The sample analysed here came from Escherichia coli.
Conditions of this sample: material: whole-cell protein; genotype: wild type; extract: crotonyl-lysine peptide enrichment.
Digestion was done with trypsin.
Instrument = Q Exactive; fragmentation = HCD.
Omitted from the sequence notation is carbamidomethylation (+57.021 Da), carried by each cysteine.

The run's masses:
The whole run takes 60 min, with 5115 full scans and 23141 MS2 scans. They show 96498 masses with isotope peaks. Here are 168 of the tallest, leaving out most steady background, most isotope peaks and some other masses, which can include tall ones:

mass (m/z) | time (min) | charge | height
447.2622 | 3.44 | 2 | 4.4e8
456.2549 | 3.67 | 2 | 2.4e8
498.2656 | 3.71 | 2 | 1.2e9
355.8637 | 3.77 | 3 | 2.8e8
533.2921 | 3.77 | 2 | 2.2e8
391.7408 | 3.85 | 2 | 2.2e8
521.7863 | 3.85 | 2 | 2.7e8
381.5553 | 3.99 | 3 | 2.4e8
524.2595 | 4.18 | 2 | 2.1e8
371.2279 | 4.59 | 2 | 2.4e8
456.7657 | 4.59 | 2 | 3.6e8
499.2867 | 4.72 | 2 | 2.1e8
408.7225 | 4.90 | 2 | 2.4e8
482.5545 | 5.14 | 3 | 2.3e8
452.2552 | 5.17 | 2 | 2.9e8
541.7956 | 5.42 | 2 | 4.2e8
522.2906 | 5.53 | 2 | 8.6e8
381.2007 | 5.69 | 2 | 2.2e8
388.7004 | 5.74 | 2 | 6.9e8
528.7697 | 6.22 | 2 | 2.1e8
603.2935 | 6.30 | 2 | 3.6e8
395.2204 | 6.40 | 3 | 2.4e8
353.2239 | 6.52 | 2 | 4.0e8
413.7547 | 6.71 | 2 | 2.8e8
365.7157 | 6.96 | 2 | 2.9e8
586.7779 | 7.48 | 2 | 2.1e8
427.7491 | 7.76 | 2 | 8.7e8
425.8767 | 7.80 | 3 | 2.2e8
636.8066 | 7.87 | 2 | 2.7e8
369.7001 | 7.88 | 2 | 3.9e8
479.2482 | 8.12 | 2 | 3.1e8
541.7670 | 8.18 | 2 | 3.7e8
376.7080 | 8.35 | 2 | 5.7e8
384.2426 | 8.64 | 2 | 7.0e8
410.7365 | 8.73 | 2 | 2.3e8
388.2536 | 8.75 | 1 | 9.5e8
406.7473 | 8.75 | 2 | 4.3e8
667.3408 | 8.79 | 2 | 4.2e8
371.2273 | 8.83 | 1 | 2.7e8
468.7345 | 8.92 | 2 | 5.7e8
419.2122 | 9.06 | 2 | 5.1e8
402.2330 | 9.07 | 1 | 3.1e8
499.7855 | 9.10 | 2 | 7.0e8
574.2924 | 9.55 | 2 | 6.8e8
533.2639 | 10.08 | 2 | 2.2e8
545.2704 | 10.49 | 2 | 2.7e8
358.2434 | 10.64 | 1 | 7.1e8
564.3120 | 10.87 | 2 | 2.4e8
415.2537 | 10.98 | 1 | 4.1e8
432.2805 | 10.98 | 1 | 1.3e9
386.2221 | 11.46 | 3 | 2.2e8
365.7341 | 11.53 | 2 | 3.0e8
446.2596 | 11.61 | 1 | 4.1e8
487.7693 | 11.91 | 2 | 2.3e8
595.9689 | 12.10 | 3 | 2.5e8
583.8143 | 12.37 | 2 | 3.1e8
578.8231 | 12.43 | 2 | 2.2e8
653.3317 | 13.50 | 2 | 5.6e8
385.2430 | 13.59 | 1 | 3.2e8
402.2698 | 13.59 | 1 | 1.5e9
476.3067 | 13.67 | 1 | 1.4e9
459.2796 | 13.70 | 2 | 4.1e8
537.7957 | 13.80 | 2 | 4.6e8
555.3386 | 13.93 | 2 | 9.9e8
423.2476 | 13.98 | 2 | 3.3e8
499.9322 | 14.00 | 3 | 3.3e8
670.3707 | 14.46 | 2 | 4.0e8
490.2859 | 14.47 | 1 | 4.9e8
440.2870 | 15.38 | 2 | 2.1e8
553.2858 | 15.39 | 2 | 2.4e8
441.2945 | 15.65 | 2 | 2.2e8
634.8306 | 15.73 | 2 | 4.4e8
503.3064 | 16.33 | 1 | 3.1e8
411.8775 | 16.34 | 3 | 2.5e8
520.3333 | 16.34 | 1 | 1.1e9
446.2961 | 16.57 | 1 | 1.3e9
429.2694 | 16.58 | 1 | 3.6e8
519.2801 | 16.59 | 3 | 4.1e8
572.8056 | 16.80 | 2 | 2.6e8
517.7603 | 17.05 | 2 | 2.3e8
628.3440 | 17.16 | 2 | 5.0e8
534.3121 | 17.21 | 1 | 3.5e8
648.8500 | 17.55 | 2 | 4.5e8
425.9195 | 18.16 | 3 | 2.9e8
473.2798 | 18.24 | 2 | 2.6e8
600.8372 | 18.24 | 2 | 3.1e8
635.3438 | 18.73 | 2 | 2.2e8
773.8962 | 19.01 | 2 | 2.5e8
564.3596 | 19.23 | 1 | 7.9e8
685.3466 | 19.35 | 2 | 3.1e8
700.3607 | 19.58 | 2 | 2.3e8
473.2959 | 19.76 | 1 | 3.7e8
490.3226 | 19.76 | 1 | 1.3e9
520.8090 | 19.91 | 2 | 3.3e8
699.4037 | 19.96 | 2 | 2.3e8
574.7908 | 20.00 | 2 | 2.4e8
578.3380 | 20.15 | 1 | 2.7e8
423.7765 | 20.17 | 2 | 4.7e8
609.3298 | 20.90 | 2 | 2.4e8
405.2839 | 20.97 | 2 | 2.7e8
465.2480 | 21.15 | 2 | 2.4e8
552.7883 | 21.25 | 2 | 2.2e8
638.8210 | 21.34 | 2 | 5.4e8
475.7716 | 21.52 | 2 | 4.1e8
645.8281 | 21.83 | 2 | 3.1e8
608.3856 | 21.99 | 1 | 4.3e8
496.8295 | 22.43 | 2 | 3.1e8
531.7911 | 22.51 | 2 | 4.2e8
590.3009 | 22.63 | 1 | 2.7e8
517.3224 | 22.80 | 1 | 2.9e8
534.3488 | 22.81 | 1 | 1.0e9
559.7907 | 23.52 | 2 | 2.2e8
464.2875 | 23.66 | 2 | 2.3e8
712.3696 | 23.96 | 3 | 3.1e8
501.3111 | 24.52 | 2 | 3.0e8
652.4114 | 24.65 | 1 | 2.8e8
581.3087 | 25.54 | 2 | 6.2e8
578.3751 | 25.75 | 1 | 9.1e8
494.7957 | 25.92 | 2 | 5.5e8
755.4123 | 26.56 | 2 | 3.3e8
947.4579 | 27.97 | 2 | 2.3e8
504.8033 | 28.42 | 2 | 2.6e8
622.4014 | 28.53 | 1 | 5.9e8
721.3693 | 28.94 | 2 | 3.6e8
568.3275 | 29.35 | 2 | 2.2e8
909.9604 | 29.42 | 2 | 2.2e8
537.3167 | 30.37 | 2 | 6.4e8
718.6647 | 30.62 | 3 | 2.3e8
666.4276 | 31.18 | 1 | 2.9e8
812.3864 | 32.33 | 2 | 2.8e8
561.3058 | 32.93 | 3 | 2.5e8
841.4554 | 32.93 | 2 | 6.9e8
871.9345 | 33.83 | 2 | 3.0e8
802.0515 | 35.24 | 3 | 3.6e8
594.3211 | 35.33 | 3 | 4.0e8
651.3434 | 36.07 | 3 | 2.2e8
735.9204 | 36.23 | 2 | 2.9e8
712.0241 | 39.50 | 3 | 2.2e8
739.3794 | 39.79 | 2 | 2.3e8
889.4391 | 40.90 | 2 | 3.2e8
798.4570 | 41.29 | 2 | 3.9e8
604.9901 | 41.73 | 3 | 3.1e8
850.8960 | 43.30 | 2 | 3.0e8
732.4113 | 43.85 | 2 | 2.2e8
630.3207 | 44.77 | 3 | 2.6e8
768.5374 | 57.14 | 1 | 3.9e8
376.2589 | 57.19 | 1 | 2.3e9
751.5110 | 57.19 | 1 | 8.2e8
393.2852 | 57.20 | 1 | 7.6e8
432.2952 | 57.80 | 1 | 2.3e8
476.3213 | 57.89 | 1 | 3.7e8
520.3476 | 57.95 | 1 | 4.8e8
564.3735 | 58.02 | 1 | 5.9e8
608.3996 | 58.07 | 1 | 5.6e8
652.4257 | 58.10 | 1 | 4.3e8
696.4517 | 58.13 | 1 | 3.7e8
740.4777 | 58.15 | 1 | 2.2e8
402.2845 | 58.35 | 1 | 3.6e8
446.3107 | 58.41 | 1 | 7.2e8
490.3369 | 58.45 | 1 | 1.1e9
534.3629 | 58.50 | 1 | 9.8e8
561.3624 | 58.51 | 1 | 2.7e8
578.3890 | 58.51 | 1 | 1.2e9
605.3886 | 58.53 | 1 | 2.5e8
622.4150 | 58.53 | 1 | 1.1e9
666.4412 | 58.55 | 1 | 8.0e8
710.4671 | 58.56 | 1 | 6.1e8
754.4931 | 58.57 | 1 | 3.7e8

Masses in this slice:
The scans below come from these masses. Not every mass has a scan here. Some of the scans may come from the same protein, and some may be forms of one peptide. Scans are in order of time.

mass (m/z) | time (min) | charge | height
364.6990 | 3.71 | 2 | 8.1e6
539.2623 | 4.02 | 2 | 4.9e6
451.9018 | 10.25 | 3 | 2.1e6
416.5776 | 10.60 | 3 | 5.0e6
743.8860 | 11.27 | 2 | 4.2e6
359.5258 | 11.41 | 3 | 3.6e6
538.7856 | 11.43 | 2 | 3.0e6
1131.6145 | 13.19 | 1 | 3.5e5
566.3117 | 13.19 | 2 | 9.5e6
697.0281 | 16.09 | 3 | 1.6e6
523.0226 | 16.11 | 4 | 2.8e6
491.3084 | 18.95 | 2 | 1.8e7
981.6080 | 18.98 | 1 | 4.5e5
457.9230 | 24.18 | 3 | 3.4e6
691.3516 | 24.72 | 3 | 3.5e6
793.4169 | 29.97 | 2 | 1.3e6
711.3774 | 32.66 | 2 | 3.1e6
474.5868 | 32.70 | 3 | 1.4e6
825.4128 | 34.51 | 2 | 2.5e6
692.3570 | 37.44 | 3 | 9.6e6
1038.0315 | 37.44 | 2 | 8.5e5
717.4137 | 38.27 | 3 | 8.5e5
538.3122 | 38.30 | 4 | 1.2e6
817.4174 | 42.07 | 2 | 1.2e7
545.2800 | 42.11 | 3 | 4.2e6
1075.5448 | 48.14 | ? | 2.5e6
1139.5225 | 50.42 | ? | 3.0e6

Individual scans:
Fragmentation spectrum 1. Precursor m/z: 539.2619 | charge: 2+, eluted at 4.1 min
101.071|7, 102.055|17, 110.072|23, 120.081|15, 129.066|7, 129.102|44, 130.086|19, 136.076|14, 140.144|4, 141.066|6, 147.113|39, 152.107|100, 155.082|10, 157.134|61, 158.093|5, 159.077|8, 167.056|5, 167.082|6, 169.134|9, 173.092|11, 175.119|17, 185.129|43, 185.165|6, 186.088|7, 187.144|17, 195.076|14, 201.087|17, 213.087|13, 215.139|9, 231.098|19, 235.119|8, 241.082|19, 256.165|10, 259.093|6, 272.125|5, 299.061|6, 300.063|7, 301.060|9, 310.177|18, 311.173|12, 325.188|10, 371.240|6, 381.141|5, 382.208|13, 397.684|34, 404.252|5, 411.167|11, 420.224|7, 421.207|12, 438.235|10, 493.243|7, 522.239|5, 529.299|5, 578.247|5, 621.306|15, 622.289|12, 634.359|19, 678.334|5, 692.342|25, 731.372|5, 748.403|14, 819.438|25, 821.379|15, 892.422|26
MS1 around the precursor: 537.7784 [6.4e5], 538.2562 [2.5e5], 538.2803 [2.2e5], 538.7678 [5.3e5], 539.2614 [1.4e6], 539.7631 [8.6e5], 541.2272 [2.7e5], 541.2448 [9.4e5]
Peaks accounted for:
y1 +K	147.113
y2 +Y	310.177
y3 +Q	438.235
y4 +K[Crotonyl]	634.359
y5 +N	748.403
y6 +A	819.438
b2 +EE	259.093
y1-H2O	129.102
y1-NH3	130.086
y3-H2O	420.224
y3-NH3	421.207
y5-NH3	731.372
b2-H2O	241.082
b5-H2O	622.289
a1	102.055
a2	231.098
internal ANK[Crotonyl]	382.208
Imm-Q	101.071
Imm-Y	136.076
Best hit: EEANK[Crotonyl]QYK
How sure: 99%
Could also be: none in contention

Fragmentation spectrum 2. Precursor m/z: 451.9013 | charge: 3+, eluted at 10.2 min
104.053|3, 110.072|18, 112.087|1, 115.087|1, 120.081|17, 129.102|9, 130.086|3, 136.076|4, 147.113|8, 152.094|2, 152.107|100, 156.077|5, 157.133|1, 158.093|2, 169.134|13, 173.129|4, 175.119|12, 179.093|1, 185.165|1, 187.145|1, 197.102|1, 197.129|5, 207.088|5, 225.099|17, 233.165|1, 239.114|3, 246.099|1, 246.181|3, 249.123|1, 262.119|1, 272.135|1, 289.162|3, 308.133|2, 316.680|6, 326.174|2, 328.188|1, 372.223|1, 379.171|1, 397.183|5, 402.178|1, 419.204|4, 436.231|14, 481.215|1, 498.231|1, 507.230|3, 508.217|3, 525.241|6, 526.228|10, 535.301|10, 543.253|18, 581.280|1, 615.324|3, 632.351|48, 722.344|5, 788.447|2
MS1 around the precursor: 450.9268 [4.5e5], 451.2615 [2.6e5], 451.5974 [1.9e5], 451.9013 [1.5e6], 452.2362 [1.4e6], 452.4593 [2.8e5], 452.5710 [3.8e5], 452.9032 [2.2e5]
Peaks accounted for:
y1 +R	175.119
y2 +N	289.162
y3 +F	436.231
y4 +V	535.301
y5 +P	632.351
y5²⁺	316.680
b2 +HS	225.099
b4 +TA	397.183
b5 +E	526.228
b6 +K[Crotonyl]	722.344
y1-NH3	158.093
y2-NH3	272.135
y3-NH3	419.204
y5-NH3	615.324
b2-H2O	207.088
b3-H2O	308.133
b4-H2O	379.171
b5-H2O	508.217
a2	197.102
a5	498.231
internal PV-CO	169.134
internal PV	197.129
internal FN	262.119
internal EK[Crotonyl]	326.174
Imm-H	110.072
Imm-R-NH3	112.087
Imm-F	120.081
Best hit: HSTAEK[Crotonyl]PVFNR
How sure: 99%
Could also be: none in contention

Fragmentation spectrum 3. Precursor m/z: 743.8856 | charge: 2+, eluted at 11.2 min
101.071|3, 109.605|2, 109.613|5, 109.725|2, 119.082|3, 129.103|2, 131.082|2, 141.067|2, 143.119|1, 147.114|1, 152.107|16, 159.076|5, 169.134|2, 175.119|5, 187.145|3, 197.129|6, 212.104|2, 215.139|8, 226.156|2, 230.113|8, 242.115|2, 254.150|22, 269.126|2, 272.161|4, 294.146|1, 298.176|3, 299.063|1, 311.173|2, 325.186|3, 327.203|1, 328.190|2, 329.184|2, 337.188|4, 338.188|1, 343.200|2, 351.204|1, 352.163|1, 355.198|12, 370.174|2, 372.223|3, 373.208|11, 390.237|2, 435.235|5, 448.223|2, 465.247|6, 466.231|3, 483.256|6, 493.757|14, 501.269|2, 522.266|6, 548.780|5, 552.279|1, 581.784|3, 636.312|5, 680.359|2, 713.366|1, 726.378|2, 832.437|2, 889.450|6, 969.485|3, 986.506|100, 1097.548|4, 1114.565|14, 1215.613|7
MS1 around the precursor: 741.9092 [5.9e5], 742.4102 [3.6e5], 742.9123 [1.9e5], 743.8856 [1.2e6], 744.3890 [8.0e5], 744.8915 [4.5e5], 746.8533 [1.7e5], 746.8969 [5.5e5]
Peaks accounted for:
y1 +R	175.119
y3 +PY	435.235
y4 +S	522.266
y5 +N	636.312
y6 +K[Crotonyl]	832.437
y7 +G	889.450
y8 +P	986.506
y8²⁺	493.757
y9 +Q	1114.565
y10 +T	1215.613
b2 +GT	159.076
b3 +L	272.161
b4 +T	373.208
b5 +Q	501.269
b9²⁺	483.256
y8-NH3	969.485
y9-NH3	1097.548
y9-H2O²⁺	548.780
b2-H2O	141.067
b3-H2O	254.150
b4-H2O	355.198
a2	131.082
internal TL-CO	187.145
internal TL-H2O	197.129
internal TQ-H2O	212.104
internal TL	215.139
internal TQ	230.113
internal K[Crotonyl]N	311.173
internal LTQ-H2O	325.186
internal LTQ	343.200
internal PGK[Crotonyl]	351.204
internal PGK[Crotonyl]N	465.247
internal PGK[Crotonyl]NS	552.279
Imm-Q	101.071
Best hit: GTLTQPGK[Crotonyl]NSPYR
How sure: 99%
Could also be: none in contention

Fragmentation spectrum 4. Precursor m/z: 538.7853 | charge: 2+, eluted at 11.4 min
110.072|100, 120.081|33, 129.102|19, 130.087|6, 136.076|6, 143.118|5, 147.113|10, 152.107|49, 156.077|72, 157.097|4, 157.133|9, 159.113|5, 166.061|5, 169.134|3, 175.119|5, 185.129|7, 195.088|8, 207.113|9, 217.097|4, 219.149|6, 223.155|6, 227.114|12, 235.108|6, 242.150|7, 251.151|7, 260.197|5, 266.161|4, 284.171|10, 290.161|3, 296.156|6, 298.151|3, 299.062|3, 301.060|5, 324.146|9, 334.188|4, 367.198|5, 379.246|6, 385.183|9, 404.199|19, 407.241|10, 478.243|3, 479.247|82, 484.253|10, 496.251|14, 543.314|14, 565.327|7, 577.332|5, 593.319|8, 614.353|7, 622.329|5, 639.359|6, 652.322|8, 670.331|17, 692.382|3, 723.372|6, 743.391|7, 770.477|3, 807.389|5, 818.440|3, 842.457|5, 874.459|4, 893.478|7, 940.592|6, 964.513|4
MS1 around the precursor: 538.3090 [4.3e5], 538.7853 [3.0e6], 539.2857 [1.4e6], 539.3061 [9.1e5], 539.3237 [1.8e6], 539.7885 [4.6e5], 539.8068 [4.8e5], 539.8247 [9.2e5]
Peaks accounted for:
y1 +H	156.077
y2 +A	227.114
y3 +A	298.151
y4 +S	385.183
y5 +V	484.253
y6 +W	670.331
y7 +H	807.389
y7²⁺	404.199
b2 +GV	157.097
b4 +IH	407.241
b5 +W	593.319
b6 +V	692.382
y6-H2O	652.322
a2	129.102
a4	379.246
a5	565.327
internal IH-CO	223.155
internal IH	251.151
internal HW	324.146
Imm-H	110.072
Best hit: GVIHWVSAAH
How sure: 99%
Could also be: none in contention

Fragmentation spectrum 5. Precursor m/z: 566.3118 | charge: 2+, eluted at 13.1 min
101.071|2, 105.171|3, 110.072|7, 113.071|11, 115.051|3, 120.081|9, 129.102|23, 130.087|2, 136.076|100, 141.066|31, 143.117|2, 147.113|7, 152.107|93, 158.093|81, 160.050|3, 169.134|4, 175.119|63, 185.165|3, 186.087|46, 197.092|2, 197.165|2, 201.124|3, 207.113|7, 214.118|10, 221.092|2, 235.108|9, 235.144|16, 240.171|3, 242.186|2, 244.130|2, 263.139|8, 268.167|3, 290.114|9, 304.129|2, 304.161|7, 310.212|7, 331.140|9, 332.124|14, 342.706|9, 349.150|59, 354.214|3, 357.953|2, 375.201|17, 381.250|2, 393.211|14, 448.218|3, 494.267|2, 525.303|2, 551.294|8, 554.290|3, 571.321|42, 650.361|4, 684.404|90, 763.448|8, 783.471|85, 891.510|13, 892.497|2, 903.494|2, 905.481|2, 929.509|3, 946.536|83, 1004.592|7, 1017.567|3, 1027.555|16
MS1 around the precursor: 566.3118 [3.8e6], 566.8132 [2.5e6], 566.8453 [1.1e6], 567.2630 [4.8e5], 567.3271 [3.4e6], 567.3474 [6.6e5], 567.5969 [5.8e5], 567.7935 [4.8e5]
Peaks accounted for:
y1 +R	175.119
y2 +E	304.161
y3 +A	375.201
y4 +K[Crotonyl]	571.321
y5 +I	684.404
y5²⁺	342.706
y6 +V	783.471
y7 +Y	946.536
y8 +A	1017.567
b2 +NA	186.087
b3 +Y	349.150
b4 +V	448.218
y4-NH3	554.290
y7-NH3	929.509
b3-H2O	331.140
b3-NH3	332.124
a2	158.093
internal AY-CO	207.113
internal AY	235.108
internal YV-CO	235.144
internal K[Crotonyl]A-CO	240.171
internal YV	263.139
internal K[Crotonyl]A	268.167
internal IK[Crotonyl]	310.212
internal IK[Crotonyl]A	381.250
Imm-Y	136.076
Best hit: NAYVIK[Crotonyl]AER
How sure: 99%
Could also be: none in contention

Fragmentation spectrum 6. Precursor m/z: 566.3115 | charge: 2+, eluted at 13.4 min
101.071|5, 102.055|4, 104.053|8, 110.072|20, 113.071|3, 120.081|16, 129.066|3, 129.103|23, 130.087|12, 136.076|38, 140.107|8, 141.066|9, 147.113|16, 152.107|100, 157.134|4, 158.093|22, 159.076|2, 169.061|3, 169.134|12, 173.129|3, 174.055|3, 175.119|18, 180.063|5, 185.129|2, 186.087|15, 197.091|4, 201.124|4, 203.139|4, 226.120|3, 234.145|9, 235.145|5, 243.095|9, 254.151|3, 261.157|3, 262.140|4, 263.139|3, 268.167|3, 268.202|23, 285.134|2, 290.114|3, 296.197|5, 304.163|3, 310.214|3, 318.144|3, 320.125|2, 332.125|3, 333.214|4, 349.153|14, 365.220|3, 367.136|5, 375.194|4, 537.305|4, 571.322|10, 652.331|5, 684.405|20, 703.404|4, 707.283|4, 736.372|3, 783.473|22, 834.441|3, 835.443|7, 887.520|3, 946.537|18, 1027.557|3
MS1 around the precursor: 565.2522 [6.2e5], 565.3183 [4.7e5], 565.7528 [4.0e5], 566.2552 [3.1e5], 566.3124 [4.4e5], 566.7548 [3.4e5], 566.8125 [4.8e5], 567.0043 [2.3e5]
The same precursor as scan 5 and at about the same time. Shared peaks include that scan's b2, b3, y1, y2, y4, y5, y6 and y7.
Peaks accounted for:
y1 +R	175.119
y2 +E	304.163
y4 +K[Crotonyl]A	571.322
y5 +I	684.405
y6 +V	783.473
y7 +Y	946.537
b2 +NA	186.087
b3 +Y	349.153
b2-NH3	169.061
b3-NH3	332.125
a2	158.093
Imm-E	102.055
Imm-Y	136.076
Best hit: NAYVIK[Crotonyl]AER
How sure: 99%
Could also be: none in contention

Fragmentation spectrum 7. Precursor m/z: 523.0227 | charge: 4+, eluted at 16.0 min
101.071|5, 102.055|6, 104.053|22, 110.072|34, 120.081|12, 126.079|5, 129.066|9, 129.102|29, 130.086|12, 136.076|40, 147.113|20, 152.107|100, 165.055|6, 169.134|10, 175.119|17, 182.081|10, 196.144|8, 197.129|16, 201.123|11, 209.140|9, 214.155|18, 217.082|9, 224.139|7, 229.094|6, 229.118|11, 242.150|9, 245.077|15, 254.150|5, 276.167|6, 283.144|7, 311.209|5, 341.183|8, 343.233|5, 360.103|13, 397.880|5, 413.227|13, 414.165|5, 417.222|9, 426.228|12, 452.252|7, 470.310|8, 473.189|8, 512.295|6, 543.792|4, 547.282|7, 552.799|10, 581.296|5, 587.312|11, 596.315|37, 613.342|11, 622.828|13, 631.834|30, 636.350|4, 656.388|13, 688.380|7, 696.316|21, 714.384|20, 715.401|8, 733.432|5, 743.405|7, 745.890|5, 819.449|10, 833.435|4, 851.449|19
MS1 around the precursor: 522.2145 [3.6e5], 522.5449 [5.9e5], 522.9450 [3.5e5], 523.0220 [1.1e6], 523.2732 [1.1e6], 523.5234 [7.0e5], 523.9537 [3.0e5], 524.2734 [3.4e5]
Peaks accounted for:
y1 +R	175.119
y2 +T	276.167
y3 +H	413.227
y4 +V	512.295
y5 +T	613.342
y6 +T	714.384
y7 +H	851.449
y7²⁺	426.228
y9²⁺ +GK[Crotonyl]	552.799
y10²⁺ +S	596.315
y10³⁺	397.880
y11²⁺ +A	631.834
y12²⁺ +L	688.380
y13²⁺ +D	745.890
b2 +QI	242.150
y7-H2O	833.435
y7-H2O²⁺	417.222
y9-H2O²⁺	543.792
y10-H2O²⁺	587.312
y11-H2O²⁺	622.828
b2-H2O	224.139
b4-H2O	452.252
b5-H2O	581.296
b6-H2O	696.316
a1	101.071
a2	214.155
internal TV	201.123
internal DE-CO	217.082
internal ID	229.118
internal DE	245.077
internal GK[Crotonyl]	254.150
internal SGK[Crotonyl]	341.183
internal DED	360.103
internal IDED	473.189
Imm-E	102.055
Imm-H	110.072
Best hit: QIIDEDLASGK[Crotonyl]HTTVHTR
How sure: 99%
Could also be: none in contention

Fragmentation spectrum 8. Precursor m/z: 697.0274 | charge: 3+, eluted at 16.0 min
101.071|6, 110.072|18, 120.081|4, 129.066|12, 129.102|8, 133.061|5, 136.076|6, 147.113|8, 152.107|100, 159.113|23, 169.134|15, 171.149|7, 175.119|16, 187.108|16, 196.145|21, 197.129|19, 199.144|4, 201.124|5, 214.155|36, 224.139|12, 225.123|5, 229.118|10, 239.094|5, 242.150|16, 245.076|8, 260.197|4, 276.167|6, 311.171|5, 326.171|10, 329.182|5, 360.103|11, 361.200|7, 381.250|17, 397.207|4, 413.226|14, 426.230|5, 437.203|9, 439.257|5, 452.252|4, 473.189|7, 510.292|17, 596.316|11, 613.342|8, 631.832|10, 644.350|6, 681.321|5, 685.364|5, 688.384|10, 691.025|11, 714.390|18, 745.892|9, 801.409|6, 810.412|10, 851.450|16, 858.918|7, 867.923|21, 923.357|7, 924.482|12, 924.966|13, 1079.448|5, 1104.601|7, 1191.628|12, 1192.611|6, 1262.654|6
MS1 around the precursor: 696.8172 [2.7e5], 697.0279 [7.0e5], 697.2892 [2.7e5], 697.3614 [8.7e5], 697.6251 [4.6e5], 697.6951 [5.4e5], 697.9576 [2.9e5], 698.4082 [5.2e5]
Same neutral mass as scan 7, at another charge and at about the same time. Recurring here: scan 7's y5, y6, y7, y7²⁺, y10²⁺, y11²⁺, y12²⁺ and y13²⁺.
Peaks accounted for:
y1 +R	175.119
y2 +T	276.167
y3 +H	413.226
y5 +TV	613.342
y6 +T	714.390
y7 +H	851.450
y7²⁺	426.230
y9 +GK[Crotonyl]	1104.601
y10 +S	1191.628
y10²⁺	596.316
y11 +A	1262.654
y11²⁺	631.832
y12²⁺ +L	688.384
y13²⁺ +D	745.892
y14²⁺ +E	810.412
y15²⁺ +D	867.923
b2 +QI	242.150
y14-H2O²⁺	801.409
y15-H2O²⁺	858.918
b2-H2O	224.139
b2-NH3	225.123
b4-H2O	452.252
a1	101.071
a2	214.155
precursor-H2O³⁺	691.025
internal TV	201.124
internal ID	229.118
internal DE	245.076
internal LASG	329.182
internal DED	360.103
internal IDED	473.189
Imm-H	110.072
Best hit: QIIDEDLASGK[Crotonyl]HTTVHTR
How sure: 99%
Could also be: none in contention

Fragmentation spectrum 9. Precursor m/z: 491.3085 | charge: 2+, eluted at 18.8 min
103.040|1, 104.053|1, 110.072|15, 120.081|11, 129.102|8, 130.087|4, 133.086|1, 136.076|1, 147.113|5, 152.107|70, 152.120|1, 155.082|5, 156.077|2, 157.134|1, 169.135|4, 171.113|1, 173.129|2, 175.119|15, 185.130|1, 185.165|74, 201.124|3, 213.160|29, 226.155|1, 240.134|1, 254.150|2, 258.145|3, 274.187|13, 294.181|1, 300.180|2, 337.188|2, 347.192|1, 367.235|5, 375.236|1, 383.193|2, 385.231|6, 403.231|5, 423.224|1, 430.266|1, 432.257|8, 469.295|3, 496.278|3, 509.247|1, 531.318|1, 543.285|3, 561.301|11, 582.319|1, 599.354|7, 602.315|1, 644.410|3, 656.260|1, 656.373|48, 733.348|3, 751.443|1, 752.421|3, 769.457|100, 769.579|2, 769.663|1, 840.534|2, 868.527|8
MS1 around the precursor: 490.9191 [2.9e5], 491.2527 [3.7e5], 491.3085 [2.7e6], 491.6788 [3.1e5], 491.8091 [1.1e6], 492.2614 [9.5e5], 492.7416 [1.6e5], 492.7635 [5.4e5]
Peaks accounted for:
y1 +R	175.119
y2 +V	274.187
y3 +E	403.231
y4 +K[Crotonyl]	599.354
y4²⁺	300.180
y5 +G	656.373
y6 +L	769.457
y6²⁺	385.231
y7 +V	868.527
b2 +LV	213.160
y4-NH3	582.319
y6-H2O	751.443
a2	185.165
internal LG	171.113
internal GK[Crotonyl]-CO	226.155
internal GK[Crotonyl]	254.150
internal LGK[Crotonyl]	367.235
internal GK[Crotonyl]E	383.193
internal LGK[Crotonyl]E	496.278
Best hit: LVLGK[Crotonyl]EVR
How sure: 99%
Could also be: none in contention

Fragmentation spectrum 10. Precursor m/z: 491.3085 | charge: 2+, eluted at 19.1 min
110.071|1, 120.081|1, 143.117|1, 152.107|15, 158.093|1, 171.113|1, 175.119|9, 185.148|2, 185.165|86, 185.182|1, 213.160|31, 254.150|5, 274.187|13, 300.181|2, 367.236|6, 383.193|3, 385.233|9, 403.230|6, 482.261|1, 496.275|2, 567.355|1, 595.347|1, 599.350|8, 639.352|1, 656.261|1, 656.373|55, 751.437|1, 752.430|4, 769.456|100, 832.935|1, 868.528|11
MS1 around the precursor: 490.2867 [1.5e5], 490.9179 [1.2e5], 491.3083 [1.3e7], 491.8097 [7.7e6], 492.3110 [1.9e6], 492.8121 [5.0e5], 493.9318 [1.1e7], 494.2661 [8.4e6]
Same precursor as scan 9 and at about the same time. Shared peaks include scan 9's y2, y3, y4, y4²⁺, y5, y6, y6²⁺ and y7.
Peaks accounted for:
y1 +R	175.119
y2 +V	274.187
y3 +E	403.230
y4 +K[Crotonyl]	599.350
y4²⁺	300.181
y5 +G	656.373
y6 +L	769.456
y6²⁺	385.233
y7 +V	868.528
b2 +LV	213.160
y1-NH3	158.093
y5-NH3	639.352
y6-NH3	752.430
a2	185.165
internal LG-CO	143.117
internal LG	171.113
internal GK[Crotonyl]	254.150
internal LGK[Crotonyl]	367.236
internal GK[Crotonyl]E	383.193
internal GK[Crotonyl]EV	482.261
internal LGK[Crotonyl]E	496.275
Best hit: LVLGK[Crotonyl]EVR
How sure: 99%
Could also be: none in contention

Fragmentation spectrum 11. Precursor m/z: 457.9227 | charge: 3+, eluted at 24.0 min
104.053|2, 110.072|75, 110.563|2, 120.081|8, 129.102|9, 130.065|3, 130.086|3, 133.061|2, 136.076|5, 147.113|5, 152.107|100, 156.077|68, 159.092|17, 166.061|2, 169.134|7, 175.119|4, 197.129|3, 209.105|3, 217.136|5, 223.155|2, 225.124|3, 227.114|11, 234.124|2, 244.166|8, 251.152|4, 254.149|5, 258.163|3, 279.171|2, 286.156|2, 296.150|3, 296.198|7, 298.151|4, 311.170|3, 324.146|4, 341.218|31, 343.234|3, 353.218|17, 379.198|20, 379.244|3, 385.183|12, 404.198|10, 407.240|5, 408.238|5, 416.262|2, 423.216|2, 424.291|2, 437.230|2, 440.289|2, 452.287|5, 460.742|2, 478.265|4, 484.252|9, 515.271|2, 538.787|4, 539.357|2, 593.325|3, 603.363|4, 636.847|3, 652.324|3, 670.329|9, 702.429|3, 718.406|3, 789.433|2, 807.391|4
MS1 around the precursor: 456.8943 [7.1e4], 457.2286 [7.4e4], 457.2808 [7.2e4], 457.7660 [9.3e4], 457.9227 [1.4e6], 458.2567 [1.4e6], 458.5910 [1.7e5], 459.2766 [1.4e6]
Against scan 4, the neutral mass is about 295.19 Da heavier. Shared peaks include scan 4's y1, y2, y3, y4, y5, y6, y7 and y7²⁺. Shifted by that mass: that scan's b2 to 452.287 (b4 here), b4 to 702.429 (b6 here).
Peaks accounted for:
y1 +H	156.077
y2 +A	227.114
y3 +A	298.151
y4 +S	385.183
y5 +V	484.252
y6 +W	670.329
y7 +H	807.391
y7²⁺	404.198
y8²⁺ +I	460.742
y10²⁺ +GV	538.787
y11²⁺ +K[Crotonyl]	636.847
b2 +VK[Crotonyl]	296.198
b3 +G	353.218
b4 +V	452.287
b6 +IH	702.429
y2-H2O	209.105
y6-H2O	652.324
b2-NH3	279.171
a4	424.291
internal IH-CO	223.155
internal IH	251.152
internal K[Crotonyl]G	254.149
internal WV-CO	258.163
internal WV	286.156
internal HW-CO	296.150
internal HW	324.146
internal GVIH	407.240
internal HWV	423.216
internal IHW	437.230
Imm-H	110.072
Imm-W	159.092
Best hit: VK[Crotonyl]GVIHWVSAAH
How sure: 90%
Could also be: none in contention

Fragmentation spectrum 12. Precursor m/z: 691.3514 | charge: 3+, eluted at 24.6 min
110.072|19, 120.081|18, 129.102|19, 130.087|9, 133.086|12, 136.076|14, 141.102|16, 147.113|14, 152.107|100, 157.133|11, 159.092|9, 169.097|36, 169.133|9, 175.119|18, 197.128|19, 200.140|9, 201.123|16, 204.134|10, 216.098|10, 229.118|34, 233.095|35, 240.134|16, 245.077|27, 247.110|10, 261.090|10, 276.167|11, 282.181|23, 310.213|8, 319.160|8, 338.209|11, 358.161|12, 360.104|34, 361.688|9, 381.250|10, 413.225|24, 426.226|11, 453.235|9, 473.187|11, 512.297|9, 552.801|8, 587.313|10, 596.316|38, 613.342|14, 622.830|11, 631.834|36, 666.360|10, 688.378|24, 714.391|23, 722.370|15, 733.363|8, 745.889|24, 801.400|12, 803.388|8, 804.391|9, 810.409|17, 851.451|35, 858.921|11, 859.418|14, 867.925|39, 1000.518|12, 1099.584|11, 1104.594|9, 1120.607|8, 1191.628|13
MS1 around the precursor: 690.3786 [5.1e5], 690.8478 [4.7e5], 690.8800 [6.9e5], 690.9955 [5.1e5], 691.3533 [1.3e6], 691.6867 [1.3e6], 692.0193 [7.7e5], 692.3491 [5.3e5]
Relative to scan 8, the neutral mass is about 17.03 Da lighter. Shared peaks include that scan's y9, y10, y10²⁺, y11²⁺, y12²⁺, y13²⁺, y14²⁺ and y15²⁺.
Peaks accounted for:
y1 +R	175.119
y2 +T	276.167
y3 +H	413.225
y4 +V	512.297
y5 +T	613.342
y6 +T	714.391
y7 +H	851.451
y7²⁺	426.226
y9 +GK[Crotonyl]	1104.594
y9²⁺	552.801
y10 +S	1191.628
y10²⁺	596.316
y11²⁺ +A	631.834
y12²⁺ +L	688.378
y13²⁺ +D	745.889
y14²⁺ +E	810.409
y15²⁺ +D	867.925
b3 +[Gln->pyro-Glu]-QII	338.209
b4 +D	453.235
y10-H2O²⁺	587.313
y11-H2O²⁺	622.830
y14-H2O²⁺	801.400
y15-H2O²⁺	858.921
y15-NH3²⁺	859.418
a2	197.128
a3	310.213
internal TV	201.123
internal ASG	216.098
internal ID	229.118
internal DE	245.077
internal IDE	358.161
internal DED	360.104
internal IDED	473.187
Imm-H	110.072
Best hit: [Gln->pyro-Glu]-QIIDEDLASGK[Crotonyl]HTTVHTR
How sure: 99%
Could also be: none in contention

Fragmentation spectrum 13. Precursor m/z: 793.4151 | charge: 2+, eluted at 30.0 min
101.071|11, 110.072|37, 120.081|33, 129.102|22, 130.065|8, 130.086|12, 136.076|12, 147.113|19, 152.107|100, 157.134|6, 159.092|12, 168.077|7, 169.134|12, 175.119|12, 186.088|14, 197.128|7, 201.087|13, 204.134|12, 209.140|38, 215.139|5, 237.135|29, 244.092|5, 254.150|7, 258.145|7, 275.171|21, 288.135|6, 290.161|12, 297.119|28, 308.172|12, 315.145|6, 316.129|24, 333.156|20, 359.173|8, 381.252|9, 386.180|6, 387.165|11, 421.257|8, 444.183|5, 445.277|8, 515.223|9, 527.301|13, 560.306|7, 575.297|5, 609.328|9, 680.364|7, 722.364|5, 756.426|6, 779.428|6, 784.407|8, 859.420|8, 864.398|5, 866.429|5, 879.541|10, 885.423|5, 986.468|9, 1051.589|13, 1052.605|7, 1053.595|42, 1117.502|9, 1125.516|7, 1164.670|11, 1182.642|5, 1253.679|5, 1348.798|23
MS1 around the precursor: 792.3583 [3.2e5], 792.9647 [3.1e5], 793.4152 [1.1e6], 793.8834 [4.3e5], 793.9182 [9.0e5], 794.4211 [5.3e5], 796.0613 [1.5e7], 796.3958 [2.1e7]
Peaks accounted for:
y1 +K	147.113
y2 +G	204.134
y3 +A	275.171
y5 +AV	445.277
y6 +D	560.306
y7 +K[Crotonyl]	756.426
y10 +PSL	1053.595
y10²⁺	527.301
y11 +E	1182.642
y12 +A	1253.679
b2 +QG	186.088
b3 +F	333.156
y1-H2O	129.102
y1-NH3	130.086
y3-NH3	258.145
b2-H2O	168.077
b3-H2O	315.145
b3-NH3	316.129
b4-H2O	386.180
b4-NH3	387.165
b5-H2O	515.223
a1	101.071
precursor-H2O²⁺	784.407
internal PSLK[Crotonyl]D	609.328
internal PSLK[Crotonyl]DA	680.364
Imm-F	120.081
Best hit: QGFAEPSLK[Crotonyl]DAVAGK
How sure: 99%
Could also be: none in contention

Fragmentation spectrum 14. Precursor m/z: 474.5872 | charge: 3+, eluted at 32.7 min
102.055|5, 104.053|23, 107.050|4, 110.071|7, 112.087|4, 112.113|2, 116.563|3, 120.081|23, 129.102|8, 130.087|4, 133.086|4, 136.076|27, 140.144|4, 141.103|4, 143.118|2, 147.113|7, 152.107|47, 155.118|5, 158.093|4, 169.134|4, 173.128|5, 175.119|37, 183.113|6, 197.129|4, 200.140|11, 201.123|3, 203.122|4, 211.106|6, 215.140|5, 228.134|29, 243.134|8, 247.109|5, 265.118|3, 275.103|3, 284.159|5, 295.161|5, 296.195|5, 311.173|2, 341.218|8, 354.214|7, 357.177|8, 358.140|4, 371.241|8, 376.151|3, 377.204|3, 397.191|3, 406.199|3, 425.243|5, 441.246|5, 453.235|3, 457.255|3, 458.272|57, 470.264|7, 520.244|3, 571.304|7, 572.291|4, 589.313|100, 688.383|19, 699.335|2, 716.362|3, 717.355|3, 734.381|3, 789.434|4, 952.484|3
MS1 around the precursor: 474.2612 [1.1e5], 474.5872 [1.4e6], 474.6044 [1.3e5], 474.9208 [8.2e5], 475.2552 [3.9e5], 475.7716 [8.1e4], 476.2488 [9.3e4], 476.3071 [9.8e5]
Peaks accounted for:
y1 +R	175.119
y2 +K[Crotonyl]	371.241
y3 +S	458.272
y4 +M	589.313
y4²⁺	295.161
y5 +V	688.383
y6 +T	789.434
y7 +Y	952.484
b2 +LN	228.134
b3 +L	341.218
b4 +E	470.264
b6 +YT	734.381
y1-NH3	158.093
y2-NH3	354.214
y3-NH3	441.246
y4-H2O	571.304
y4-NH3	572.291
b2-NH3	211.106
b4-NH3	453.235
b6-H2O	716.362
a2	200.140
internal TV-CO	173.128
internal TV-H2O	183.113
internal TV	201.123
internal LE-CO	215.140
internal LE	243.134
internal YT-H2O	247.109
internal YT	265.118
internal SK[Crotonyl]	284.159
internal NLE	357.177
internal LEY	406.199
internal NLEY	520.244
Imm-E	102.055
Imm-M	104.053
Imm-R-NH3	112.087
Imm-Y	136.076
Best hit: LNLEYTVMSK[Crotonyl]R
How sure: 99%
Could also be: none in contention

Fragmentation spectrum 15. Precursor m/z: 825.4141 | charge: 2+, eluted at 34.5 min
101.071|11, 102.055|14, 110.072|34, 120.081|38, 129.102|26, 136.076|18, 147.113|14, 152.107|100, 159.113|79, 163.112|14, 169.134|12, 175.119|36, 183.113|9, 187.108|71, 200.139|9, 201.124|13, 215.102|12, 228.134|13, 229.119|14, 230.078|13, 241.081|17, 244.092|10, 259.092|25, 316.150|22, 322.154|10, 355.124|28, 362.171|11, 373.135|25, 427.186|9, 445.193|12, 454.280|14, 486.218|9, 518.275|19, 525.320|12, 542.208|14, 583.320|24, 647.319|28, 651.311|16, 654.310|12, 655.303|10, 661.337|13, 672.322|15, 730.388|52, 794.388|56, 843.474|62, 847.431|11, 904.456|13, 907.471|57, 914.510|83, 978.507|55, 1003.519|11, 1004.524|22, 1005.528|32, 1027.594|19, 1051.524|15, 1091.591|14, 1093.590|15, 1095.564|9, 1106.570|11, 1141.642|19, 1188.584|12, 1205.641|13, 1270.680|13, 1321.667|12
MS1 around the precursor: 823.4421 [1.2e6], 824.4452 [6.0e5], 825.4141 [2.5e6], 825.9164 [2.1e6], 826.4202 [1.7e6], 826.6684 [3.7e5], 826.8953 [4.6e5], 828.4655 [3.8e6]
Peaks accounted for:
y1 +R	175.119
y2 +M[Oxidation]	322.154
y3 +K[Crotonyl]	518.275
y4 +E	647.319
y5 +F	794.388
y6 +L	907.471
y7 +A	978.507
y8 +L	1091.591
y9 +N	1205.641
b2 +SV	187.108
b3 +E	316.150
b4 +E	445.193
b6 +NL	672.322
b9 +ALF	1003.519
y3-CH4SO	454.280
y4-CH4SO	583.320
y5-CH4SO	730.388
y6-CH4SO	843.474
y7-CH4SO	914.510
y8-CH4SO	1027.594
y9-CH4SO	1141.642
y10-CH4SO	1270.680
b4-H2O	427.186
b5-NH3	542.208
b6-H2O	654.310
a2	159.113
internal EEN-H2O	355.124
internal EEN	373.135
internal EENL	486.218
Imm-E	102.055
Imm-F	120.081
Best hit: SVEENLALFEK[Crotonyl]M[Oxidation]R
How sure: 99%
Could also be: none in contention

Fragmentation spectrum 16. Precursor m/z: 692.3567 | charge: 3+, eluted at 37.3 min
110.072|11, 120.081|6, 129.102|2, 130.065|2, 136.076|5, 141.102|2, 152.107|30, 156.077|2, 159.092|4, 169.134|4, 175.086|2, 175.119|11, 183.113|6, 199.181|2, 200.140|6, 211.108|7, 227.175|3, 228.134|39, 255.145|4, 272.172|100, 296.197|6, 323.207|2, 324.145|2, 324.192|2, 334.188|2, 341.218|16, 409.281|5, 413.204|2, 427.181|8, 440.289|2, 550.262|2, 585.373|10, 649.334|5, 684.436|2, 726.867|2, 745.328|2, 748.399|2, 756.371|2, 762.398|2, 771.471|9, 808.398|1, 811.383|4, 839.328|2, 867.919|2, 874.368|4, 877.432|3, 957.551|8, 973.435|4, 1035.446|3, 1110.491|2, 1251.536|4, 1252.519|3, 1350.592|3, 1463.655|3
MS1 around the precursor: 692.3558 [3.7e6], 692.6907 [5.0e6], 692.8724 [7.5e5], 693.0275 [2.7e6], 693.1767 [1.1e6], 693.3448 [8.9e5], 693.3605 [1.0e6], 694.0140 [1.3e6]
Peaks accounted for:
y1 +R	175.119
y2 +P	272.172
y6	745.328
y7 +E	874.368
y8 +V	973.435
y9 +H	1110.491
y13²⁺	811.383
y14²⁺ +L	867.919
b2 +LN	228.134
b3 +L	341.218
y2-NH3	255.145
b2-NH3	211.108
b3-H2O	323.207
b3-NH3	324.192
a2	200.140
internal LL-CO	199.181
internal LL	227.175
internal K[Crotonyl]H	334.188
internal TDK[Crotonyl]	413.204
internal NLLV	440.289
internal TDK[Crotonyl]H	550.262
Imm-H	110.072
Imm-W	159.092
Best hit: LNLLVTDK[Crotonyl]HVEGWDDPR
How sure: 99%
Could also be: none in contention

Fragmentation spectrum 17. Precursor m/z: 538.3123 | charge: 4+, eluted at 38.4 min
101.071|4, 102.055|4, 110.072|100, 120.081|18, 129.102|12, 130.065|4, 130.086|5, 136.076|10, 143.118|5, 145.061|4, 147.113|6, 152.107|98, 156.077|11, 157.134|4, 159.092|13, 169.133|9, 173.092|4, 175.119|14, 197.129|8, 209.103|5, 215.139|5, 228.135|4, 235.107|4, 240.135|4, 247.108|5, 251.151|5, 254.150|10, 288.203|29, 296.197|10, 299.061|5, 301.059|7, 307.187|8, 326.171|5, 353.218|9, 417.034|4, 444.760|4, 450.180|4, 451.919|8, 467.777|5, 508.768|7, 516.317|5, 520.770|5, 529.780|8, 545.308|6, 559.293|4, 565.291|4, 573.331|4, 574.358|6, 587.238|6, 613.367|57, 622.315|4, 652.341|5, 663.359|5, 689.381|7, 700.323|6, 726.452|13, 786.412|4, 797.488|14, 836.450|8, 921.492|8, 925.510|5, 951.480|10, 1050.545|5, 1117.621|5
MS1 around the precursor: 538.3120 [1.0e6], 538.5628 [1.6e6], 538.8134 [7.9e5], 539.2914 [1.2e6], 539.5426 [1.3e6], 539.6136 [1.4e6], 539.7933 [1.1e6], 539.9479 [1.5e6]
Peaks accounted for:
y1 +R	175.119
y2 +I	288.203
y4 +VE	516.317
y5 +P	613.367
y5²⁺	307.187
y6 +L	726.452
y7 +A	797.488
y8²⁺ +H	467.777
b2 +VK[Crotonyl]	296.197
b3 +G	353.218
b7²⁺	444.760
b10²⁺ +VSA	573.331
b12³⁺ +AH	451.919
internal PV-CO	169.133
internal PV	197.129
internal AH	209.103
internal IH	251.151
internal K[Crotonyl]G	254.150
internal PVE	326.171
Imm-E	102.055
Imm-H	110.072
Imm-W	159.092
Best hit: VK[Crotonyl]GVIHWVSAAHALPVEIR
How sure: 99%
Could also be: none in contention

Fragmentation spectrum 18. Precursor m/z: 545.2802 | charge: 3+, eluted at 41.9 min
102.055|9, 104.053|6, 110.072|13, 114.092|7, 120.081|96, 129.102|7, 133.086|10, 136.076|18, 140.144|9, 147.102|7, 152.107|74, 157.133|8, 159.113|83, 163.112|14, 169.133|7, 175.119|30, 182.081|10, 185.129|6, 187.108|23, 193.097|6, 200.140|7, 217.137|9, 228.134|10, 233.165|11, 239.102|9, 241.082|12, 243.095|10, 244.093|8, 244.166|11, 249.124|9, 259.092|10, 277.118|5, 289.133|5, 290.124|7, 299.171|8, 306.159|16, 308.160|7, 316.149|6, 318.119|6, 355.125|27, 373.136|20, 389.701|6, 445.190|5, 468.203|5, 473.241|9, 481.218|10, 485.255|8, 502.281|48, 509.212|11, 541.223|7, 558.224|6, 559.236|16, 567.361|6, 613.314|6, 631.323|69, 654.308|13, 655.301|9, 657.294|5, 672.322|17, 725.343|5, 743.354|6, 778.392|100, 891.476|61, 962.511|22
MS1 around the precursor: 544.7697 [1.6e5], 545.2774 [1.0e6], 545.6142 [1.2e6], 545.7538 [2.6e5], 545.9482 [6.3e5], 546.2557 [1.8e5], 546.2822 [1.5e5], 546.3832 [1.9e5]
Compared with scan 15, this peptide measures about 15.99 Da lighter. The peaks in common include that scan's b2, b3, b4, b6 and y1. Moved by the same mass: scan 15's y2 to 306.159, y3 to 502.281, y4 to 631.323, y5 to 778.392, y6 to 891.476.
Peaks accounted for:
y1 +R	175.119
y2 +M	306.159
y3 +K[Crotonyl]	502.281
y4 +E	631.323
y5 +F	778.392
y5²⁺	389.701
y6 +L	891.476
y7 +A	962.511
b2 +SV	187.108
b3 +E	316.149
b4 +E	445.190
b5 +N	559.236
b6 +L	672.322
b7 +A	743.354
y2-NH3	289.133
y3-NH3	485.255
y4-H2O	613.314
b5-H2O	541.223
b6-H2O	654.308
b7-H2O	725.343
a2	159.113
internal LA-CO	157.133
internal LA	185.129
internal NL-CO	200.140
internal NL	228.134
internal EE-H2O	241.082
internal EN	244.093
internal FE-CO	249.124
internal EE	259.092
internal FE	277.118
internal NLA	299.171
internal EEN-H2O	355.125
internal EEN	373.136
internal FEK[Crotonyl]	473.241
Imm-E	102.055
Imm-M	104.053
Imm-F	120.081
Best hit: SVEENLALFEK[Crotonyl]MR
How sure: 99%
Could also be: none in contention

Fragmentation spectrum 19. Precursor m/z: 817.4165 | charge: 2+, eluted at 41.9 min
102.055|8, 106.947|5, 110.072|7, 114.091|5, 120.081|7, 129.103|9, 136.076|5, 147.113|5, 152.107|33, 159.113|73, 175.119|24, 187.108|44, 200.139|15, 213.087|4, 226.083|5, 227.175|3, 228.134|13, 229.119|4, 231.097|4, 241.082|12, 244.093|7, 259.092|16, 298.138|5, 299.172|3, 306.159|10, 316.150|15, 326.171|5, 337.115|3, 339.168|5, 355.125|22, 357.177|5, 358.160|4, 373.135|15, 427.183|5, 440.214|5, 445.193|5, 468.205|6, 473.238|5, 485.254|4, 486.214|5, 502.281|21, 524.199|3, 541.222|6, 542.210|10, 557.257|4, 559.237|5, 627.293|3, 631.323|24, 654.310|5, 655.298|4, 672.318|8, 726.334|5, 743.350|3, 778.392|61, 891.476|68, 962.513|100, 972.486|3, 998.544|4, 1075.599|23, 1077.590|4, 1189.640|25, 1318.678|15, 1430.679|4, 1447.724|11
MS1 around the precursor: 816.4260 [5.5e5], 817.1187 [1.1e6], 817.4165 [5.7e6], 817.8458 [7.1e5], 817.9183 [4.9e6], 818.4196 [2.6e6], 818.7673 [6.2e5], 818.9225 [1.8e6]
The same neutral mass as scan 18, in a different charge state and at about the same time. The peaks in common include scan 18's b7, y1, y2, y3, y4, y5, y6 and y7.
Peaks accounted for:
y1 +R	175.119
y2 +M	306.159
y3 +K[Crotonyl]	502.281
y4 +E	631.323
y5 +F	778.392
y6 +L	891.476
y7 +A	962.513
y8 +L	1075.599
y9 +N	1189.640
y10 +E	1318.678
y11 +E	1447.724
b2 +SV	187.108
b3 +E	316.150
b4 +E	445.193
b5 +N	559.237
b6 +L	672.318
b7 +A	743.350
y3-NH3	485.254
b3-H2O	298.138
b4-H2O	427.183
b5-H2O	541.222
b5-NH3	542.210
b6-H2O	654.310
b6-NH3	655.298
b7-NH3	726.334
a2	159.113
internal NL-CO	200.139
internal EN-H2O	226.083
internal NL	228.134
internal VE	229.119
internal EE-CO	231.097
internal EE-H2O	241.082
internal EN	244.093
internal EE	259.092
internal NLA	299.172
internal EK[Crotonyl]	326.171
internal ENL-H2O	339.168
internal EEN-H2O	355.125
internal ENL	357.177
internal VEE	358.160
internal EEN	373.135
internal FEK[Crotonyl]	473.238
Imm-E	102.055
Imm-F	120.081
Best hit: SVEENLALFEK[Crotonyl]MR
How sure: 99%
Could also be: none in contention

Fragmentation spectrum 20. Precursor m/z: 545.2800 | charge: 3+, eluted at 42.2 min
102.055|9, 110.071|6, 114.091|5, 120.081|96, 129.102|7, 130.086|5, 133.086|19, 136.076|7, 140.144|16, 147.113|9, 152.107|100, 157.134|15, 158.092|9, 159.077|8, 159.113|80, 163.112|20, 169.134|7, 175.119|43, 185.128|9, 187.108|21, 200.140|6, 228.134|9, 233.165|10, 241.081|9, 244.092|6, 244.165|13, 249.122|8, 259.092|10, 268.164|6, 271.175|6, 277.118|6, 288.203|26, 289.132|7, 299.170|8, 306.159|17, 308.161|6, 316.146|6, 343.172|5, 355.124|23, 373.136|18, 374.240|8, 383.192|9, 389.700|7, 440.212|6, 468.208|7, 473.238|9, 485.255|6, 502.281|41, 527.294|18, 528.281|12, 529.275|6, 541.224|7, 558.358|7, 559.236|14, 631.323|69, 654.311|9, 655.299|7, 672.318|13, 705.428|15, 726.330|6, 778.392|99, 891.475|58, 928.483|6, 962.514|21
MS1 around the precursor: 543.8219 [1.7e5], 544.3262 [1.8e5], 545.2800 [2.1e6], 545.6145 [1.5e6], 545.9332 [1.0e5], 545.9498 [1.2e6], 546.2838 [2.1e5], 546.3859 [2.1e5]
The same neutral mass as scan 19, in a different charge state and at about the same time. The peaks in common include that scan's b6, y1, y2, y3, y4, y5, y6 and y7.
Peaks accounted for:
y1 +R	175.119
y2 +M	306.159
y3 +K[Crotonyl]	502.281
y4 +E	631.323
y5 +F	778.392
y5²⁺	389.700
y6 +L	891.475
y7 +A	962.514
b2 +SV	187.108
b5 +EEN	559.236
b6 +L	672.318
y1-NH3	158.092
y2-NH3	289.132
y3-NH3	485.255
b5-H2O	541.224
b6-H2O	654.311
b6-NH3	655.299
b7-NH3	726.330
a2	159.113
internal LA-CO	157.134
internal LA	185.128
internal NL-CO	200.140
internal NL	228.134
internal EE-H2O	241.081
internal EN	244.092
internal FE-CO	249.122
internal EE	259.092
internal FE	277.118
internal NLA	299.170
internal EEN-H2O	355.124
internal EEN	373.136
internal FEK[Crotonyl]	473.238
Imm-E	102.055
Imm-F	120.081
Best hit: SVEENLALFEK[Crotonyl]MR
How sure: 99%
Could also be: none in contention

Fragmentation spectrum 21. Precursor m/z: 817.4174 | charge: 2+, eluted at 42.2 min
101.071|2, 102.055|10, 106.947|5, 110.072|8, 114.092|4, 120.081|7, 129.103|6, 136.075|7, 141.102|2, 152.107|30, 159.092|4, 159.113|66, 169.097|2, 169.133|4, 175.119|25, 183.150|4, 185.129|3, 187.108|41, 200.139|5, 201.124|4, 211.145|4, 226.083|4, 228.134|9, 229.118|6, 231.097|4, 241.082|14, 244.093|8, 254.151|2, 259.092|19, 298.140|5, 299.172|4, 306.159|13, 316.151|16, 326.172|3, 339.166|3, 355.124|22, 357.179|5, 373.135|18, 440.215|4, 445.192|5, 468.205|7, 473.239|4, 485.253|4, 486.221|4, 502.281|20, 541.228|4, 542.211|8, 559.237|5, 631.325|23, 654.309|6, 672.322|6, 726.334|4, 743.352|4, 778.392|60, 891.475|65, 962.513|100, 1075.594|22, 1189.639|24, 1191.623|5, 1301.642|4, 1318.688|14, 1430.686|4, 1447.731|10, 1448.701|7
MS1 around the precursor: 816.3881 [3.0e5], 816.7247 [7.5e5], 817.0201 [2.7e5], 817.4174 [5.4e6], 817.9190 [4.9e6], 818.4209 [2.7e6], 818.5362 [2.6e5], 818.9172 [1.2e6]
The same neutral mass as scan 18, at another charge and at about the same time. The peaks in common include that scan's b7, y1, y2, y3, y4, y5, y6 and y7.
Peaks accounted for:
y1 +R	175.119
y2 +M	306.159
y3 +K[Crotonyl]	502.281
y4 +E	631.325
y5 +F	778.392
y6 +L	891.475
y7 +A	962.513
y8 +L	1075.594
y9 +N	1189.639
y10 +E	1318.688
y11 +E	1447.731
b2 +SV	187.108
b3 +E	316.151
b4 +E	445.192
b5 +N	559.237
b6 +L	672.322
b7 +A	743.352
y3-NH3	485.253
b2-H2O	169.097
b3-H2O	298.140
b5-H2O	541.228
b5-NH3	542.211
b6-H2O	654.309
b7-NH3	726.334
a2	159.113
internal LA	185.129
internal NL-CO	200.139
internal VE-CO	201.124
internal EN-H2O	226.083
internal NL	228.134
internal VE	229.118
internal EE-CO	231.097
internal EE-H2O	241.082
internal EN	244.093
internal EE	259.092
internal NLA	299.172
internal EK[Crotonyl]	326.172
internal ENL-H2O	339.166
internal EEN-H2O	355.124
internal ENL	357.179
internal EEN	373.135
internal FEK[Crotonyl]	473.239
internal EENL	486.221
Imm-E	102.055
Imm-F	120.081
Best hit: SVEENLALFEK[Crotonyl]MR
How sure: 99%
Could also be: none in contention

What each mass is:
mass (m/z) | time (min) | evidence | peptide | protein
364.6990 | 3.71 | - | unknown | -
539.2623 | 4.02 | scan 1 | EEANK[Crotonyl]QYK | glnS
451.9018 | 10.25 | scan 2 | HSTAEK[Crotonyl]PVFNR | glnS
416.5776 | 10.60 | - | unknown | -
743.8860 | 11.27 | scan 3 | GTLTQPGK[Crotonyl]NSPYR | glnS
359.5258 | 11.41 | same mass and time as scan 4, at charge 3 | GVIHWVSAAH | glnS
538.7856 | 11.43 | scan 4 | GVIHWVSAAH | glnS
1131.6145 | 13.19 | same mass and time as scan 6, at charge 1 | NAYVIK[Crotonyl]AER | glnS
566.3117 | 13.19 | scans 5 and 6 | NAYVIK[Crotonyl]AER | glnS
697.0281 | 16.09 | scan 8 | QIIDEDLASGK[Crotonyl]HTTVHTR | glnS
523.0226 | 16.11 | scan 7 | QIIDEDLASGK[Crotonyl]HTTVHTR | glnS
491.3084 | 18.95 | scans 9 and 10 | LVLGK[Crotonyl]EVR | glnS
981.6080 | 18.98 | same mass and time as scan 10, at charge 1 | LVLGK[Crotonyl]EVR | glnS
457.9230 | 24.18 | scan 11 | VK[Crotonyl]GVIHWVSAAH | glnS
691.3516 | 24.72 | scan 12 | [Gln->pyro-Glu]-QIIDEDLASGK[Crotonyl]HTTVHTR | glnS
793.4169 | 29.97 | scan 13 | QGFAEPSLK[Crotonyl]DAVAGK | glnS
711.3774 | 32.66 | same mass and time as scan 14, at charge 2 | LNLEYTVMSK[Crotonyl]R | glnS
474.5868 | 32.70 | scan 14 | LNLEYTVMSK[Crotonyl]R | glnS
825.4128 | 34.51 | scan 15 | SVEENLALFEK[Crotonyl]M[Oxidation]R | glnS
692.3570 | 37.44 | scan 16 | LNLLVTDK[Crotonyl]HVEGWDDPR | glnS
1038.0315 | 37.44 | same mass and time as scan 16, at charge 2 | LNLLVTDK[Crotonyl]HVEGWDDPR | glnS
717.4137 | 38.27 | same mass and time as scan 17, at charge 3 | VK[Crotonyl]GVIHWVSAAHALPVEIR | glnS
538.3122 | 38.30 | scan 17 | VK[Crotonyl]GVIHWVSAAHALPVEIR | glnS
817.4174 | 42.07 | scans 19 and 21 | SVEENLALFEK[Crotonyl]MR | glnS
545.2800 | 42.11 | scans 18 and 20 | SVEENLALFEK[Crotonyl]MR | glnS
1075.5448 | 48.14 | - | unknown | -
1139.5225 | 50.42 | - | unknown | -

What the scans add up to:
- Scans 1, 2, 3, 4, 5, 6, 7, 8, 9, 10, 11, 12, 13, 14, 15, 16, 17, 18, 19, 20 and 21: 13 peptides of Glutamine--tRNA ligase (glnS, Q8X9H8). These scans cover residues 14-31, 135-147, 150-162, 262-272, 274-290, 395-402, 404-411, 414-422, 453-471, 501-515 and 531-541 of its 554 residues.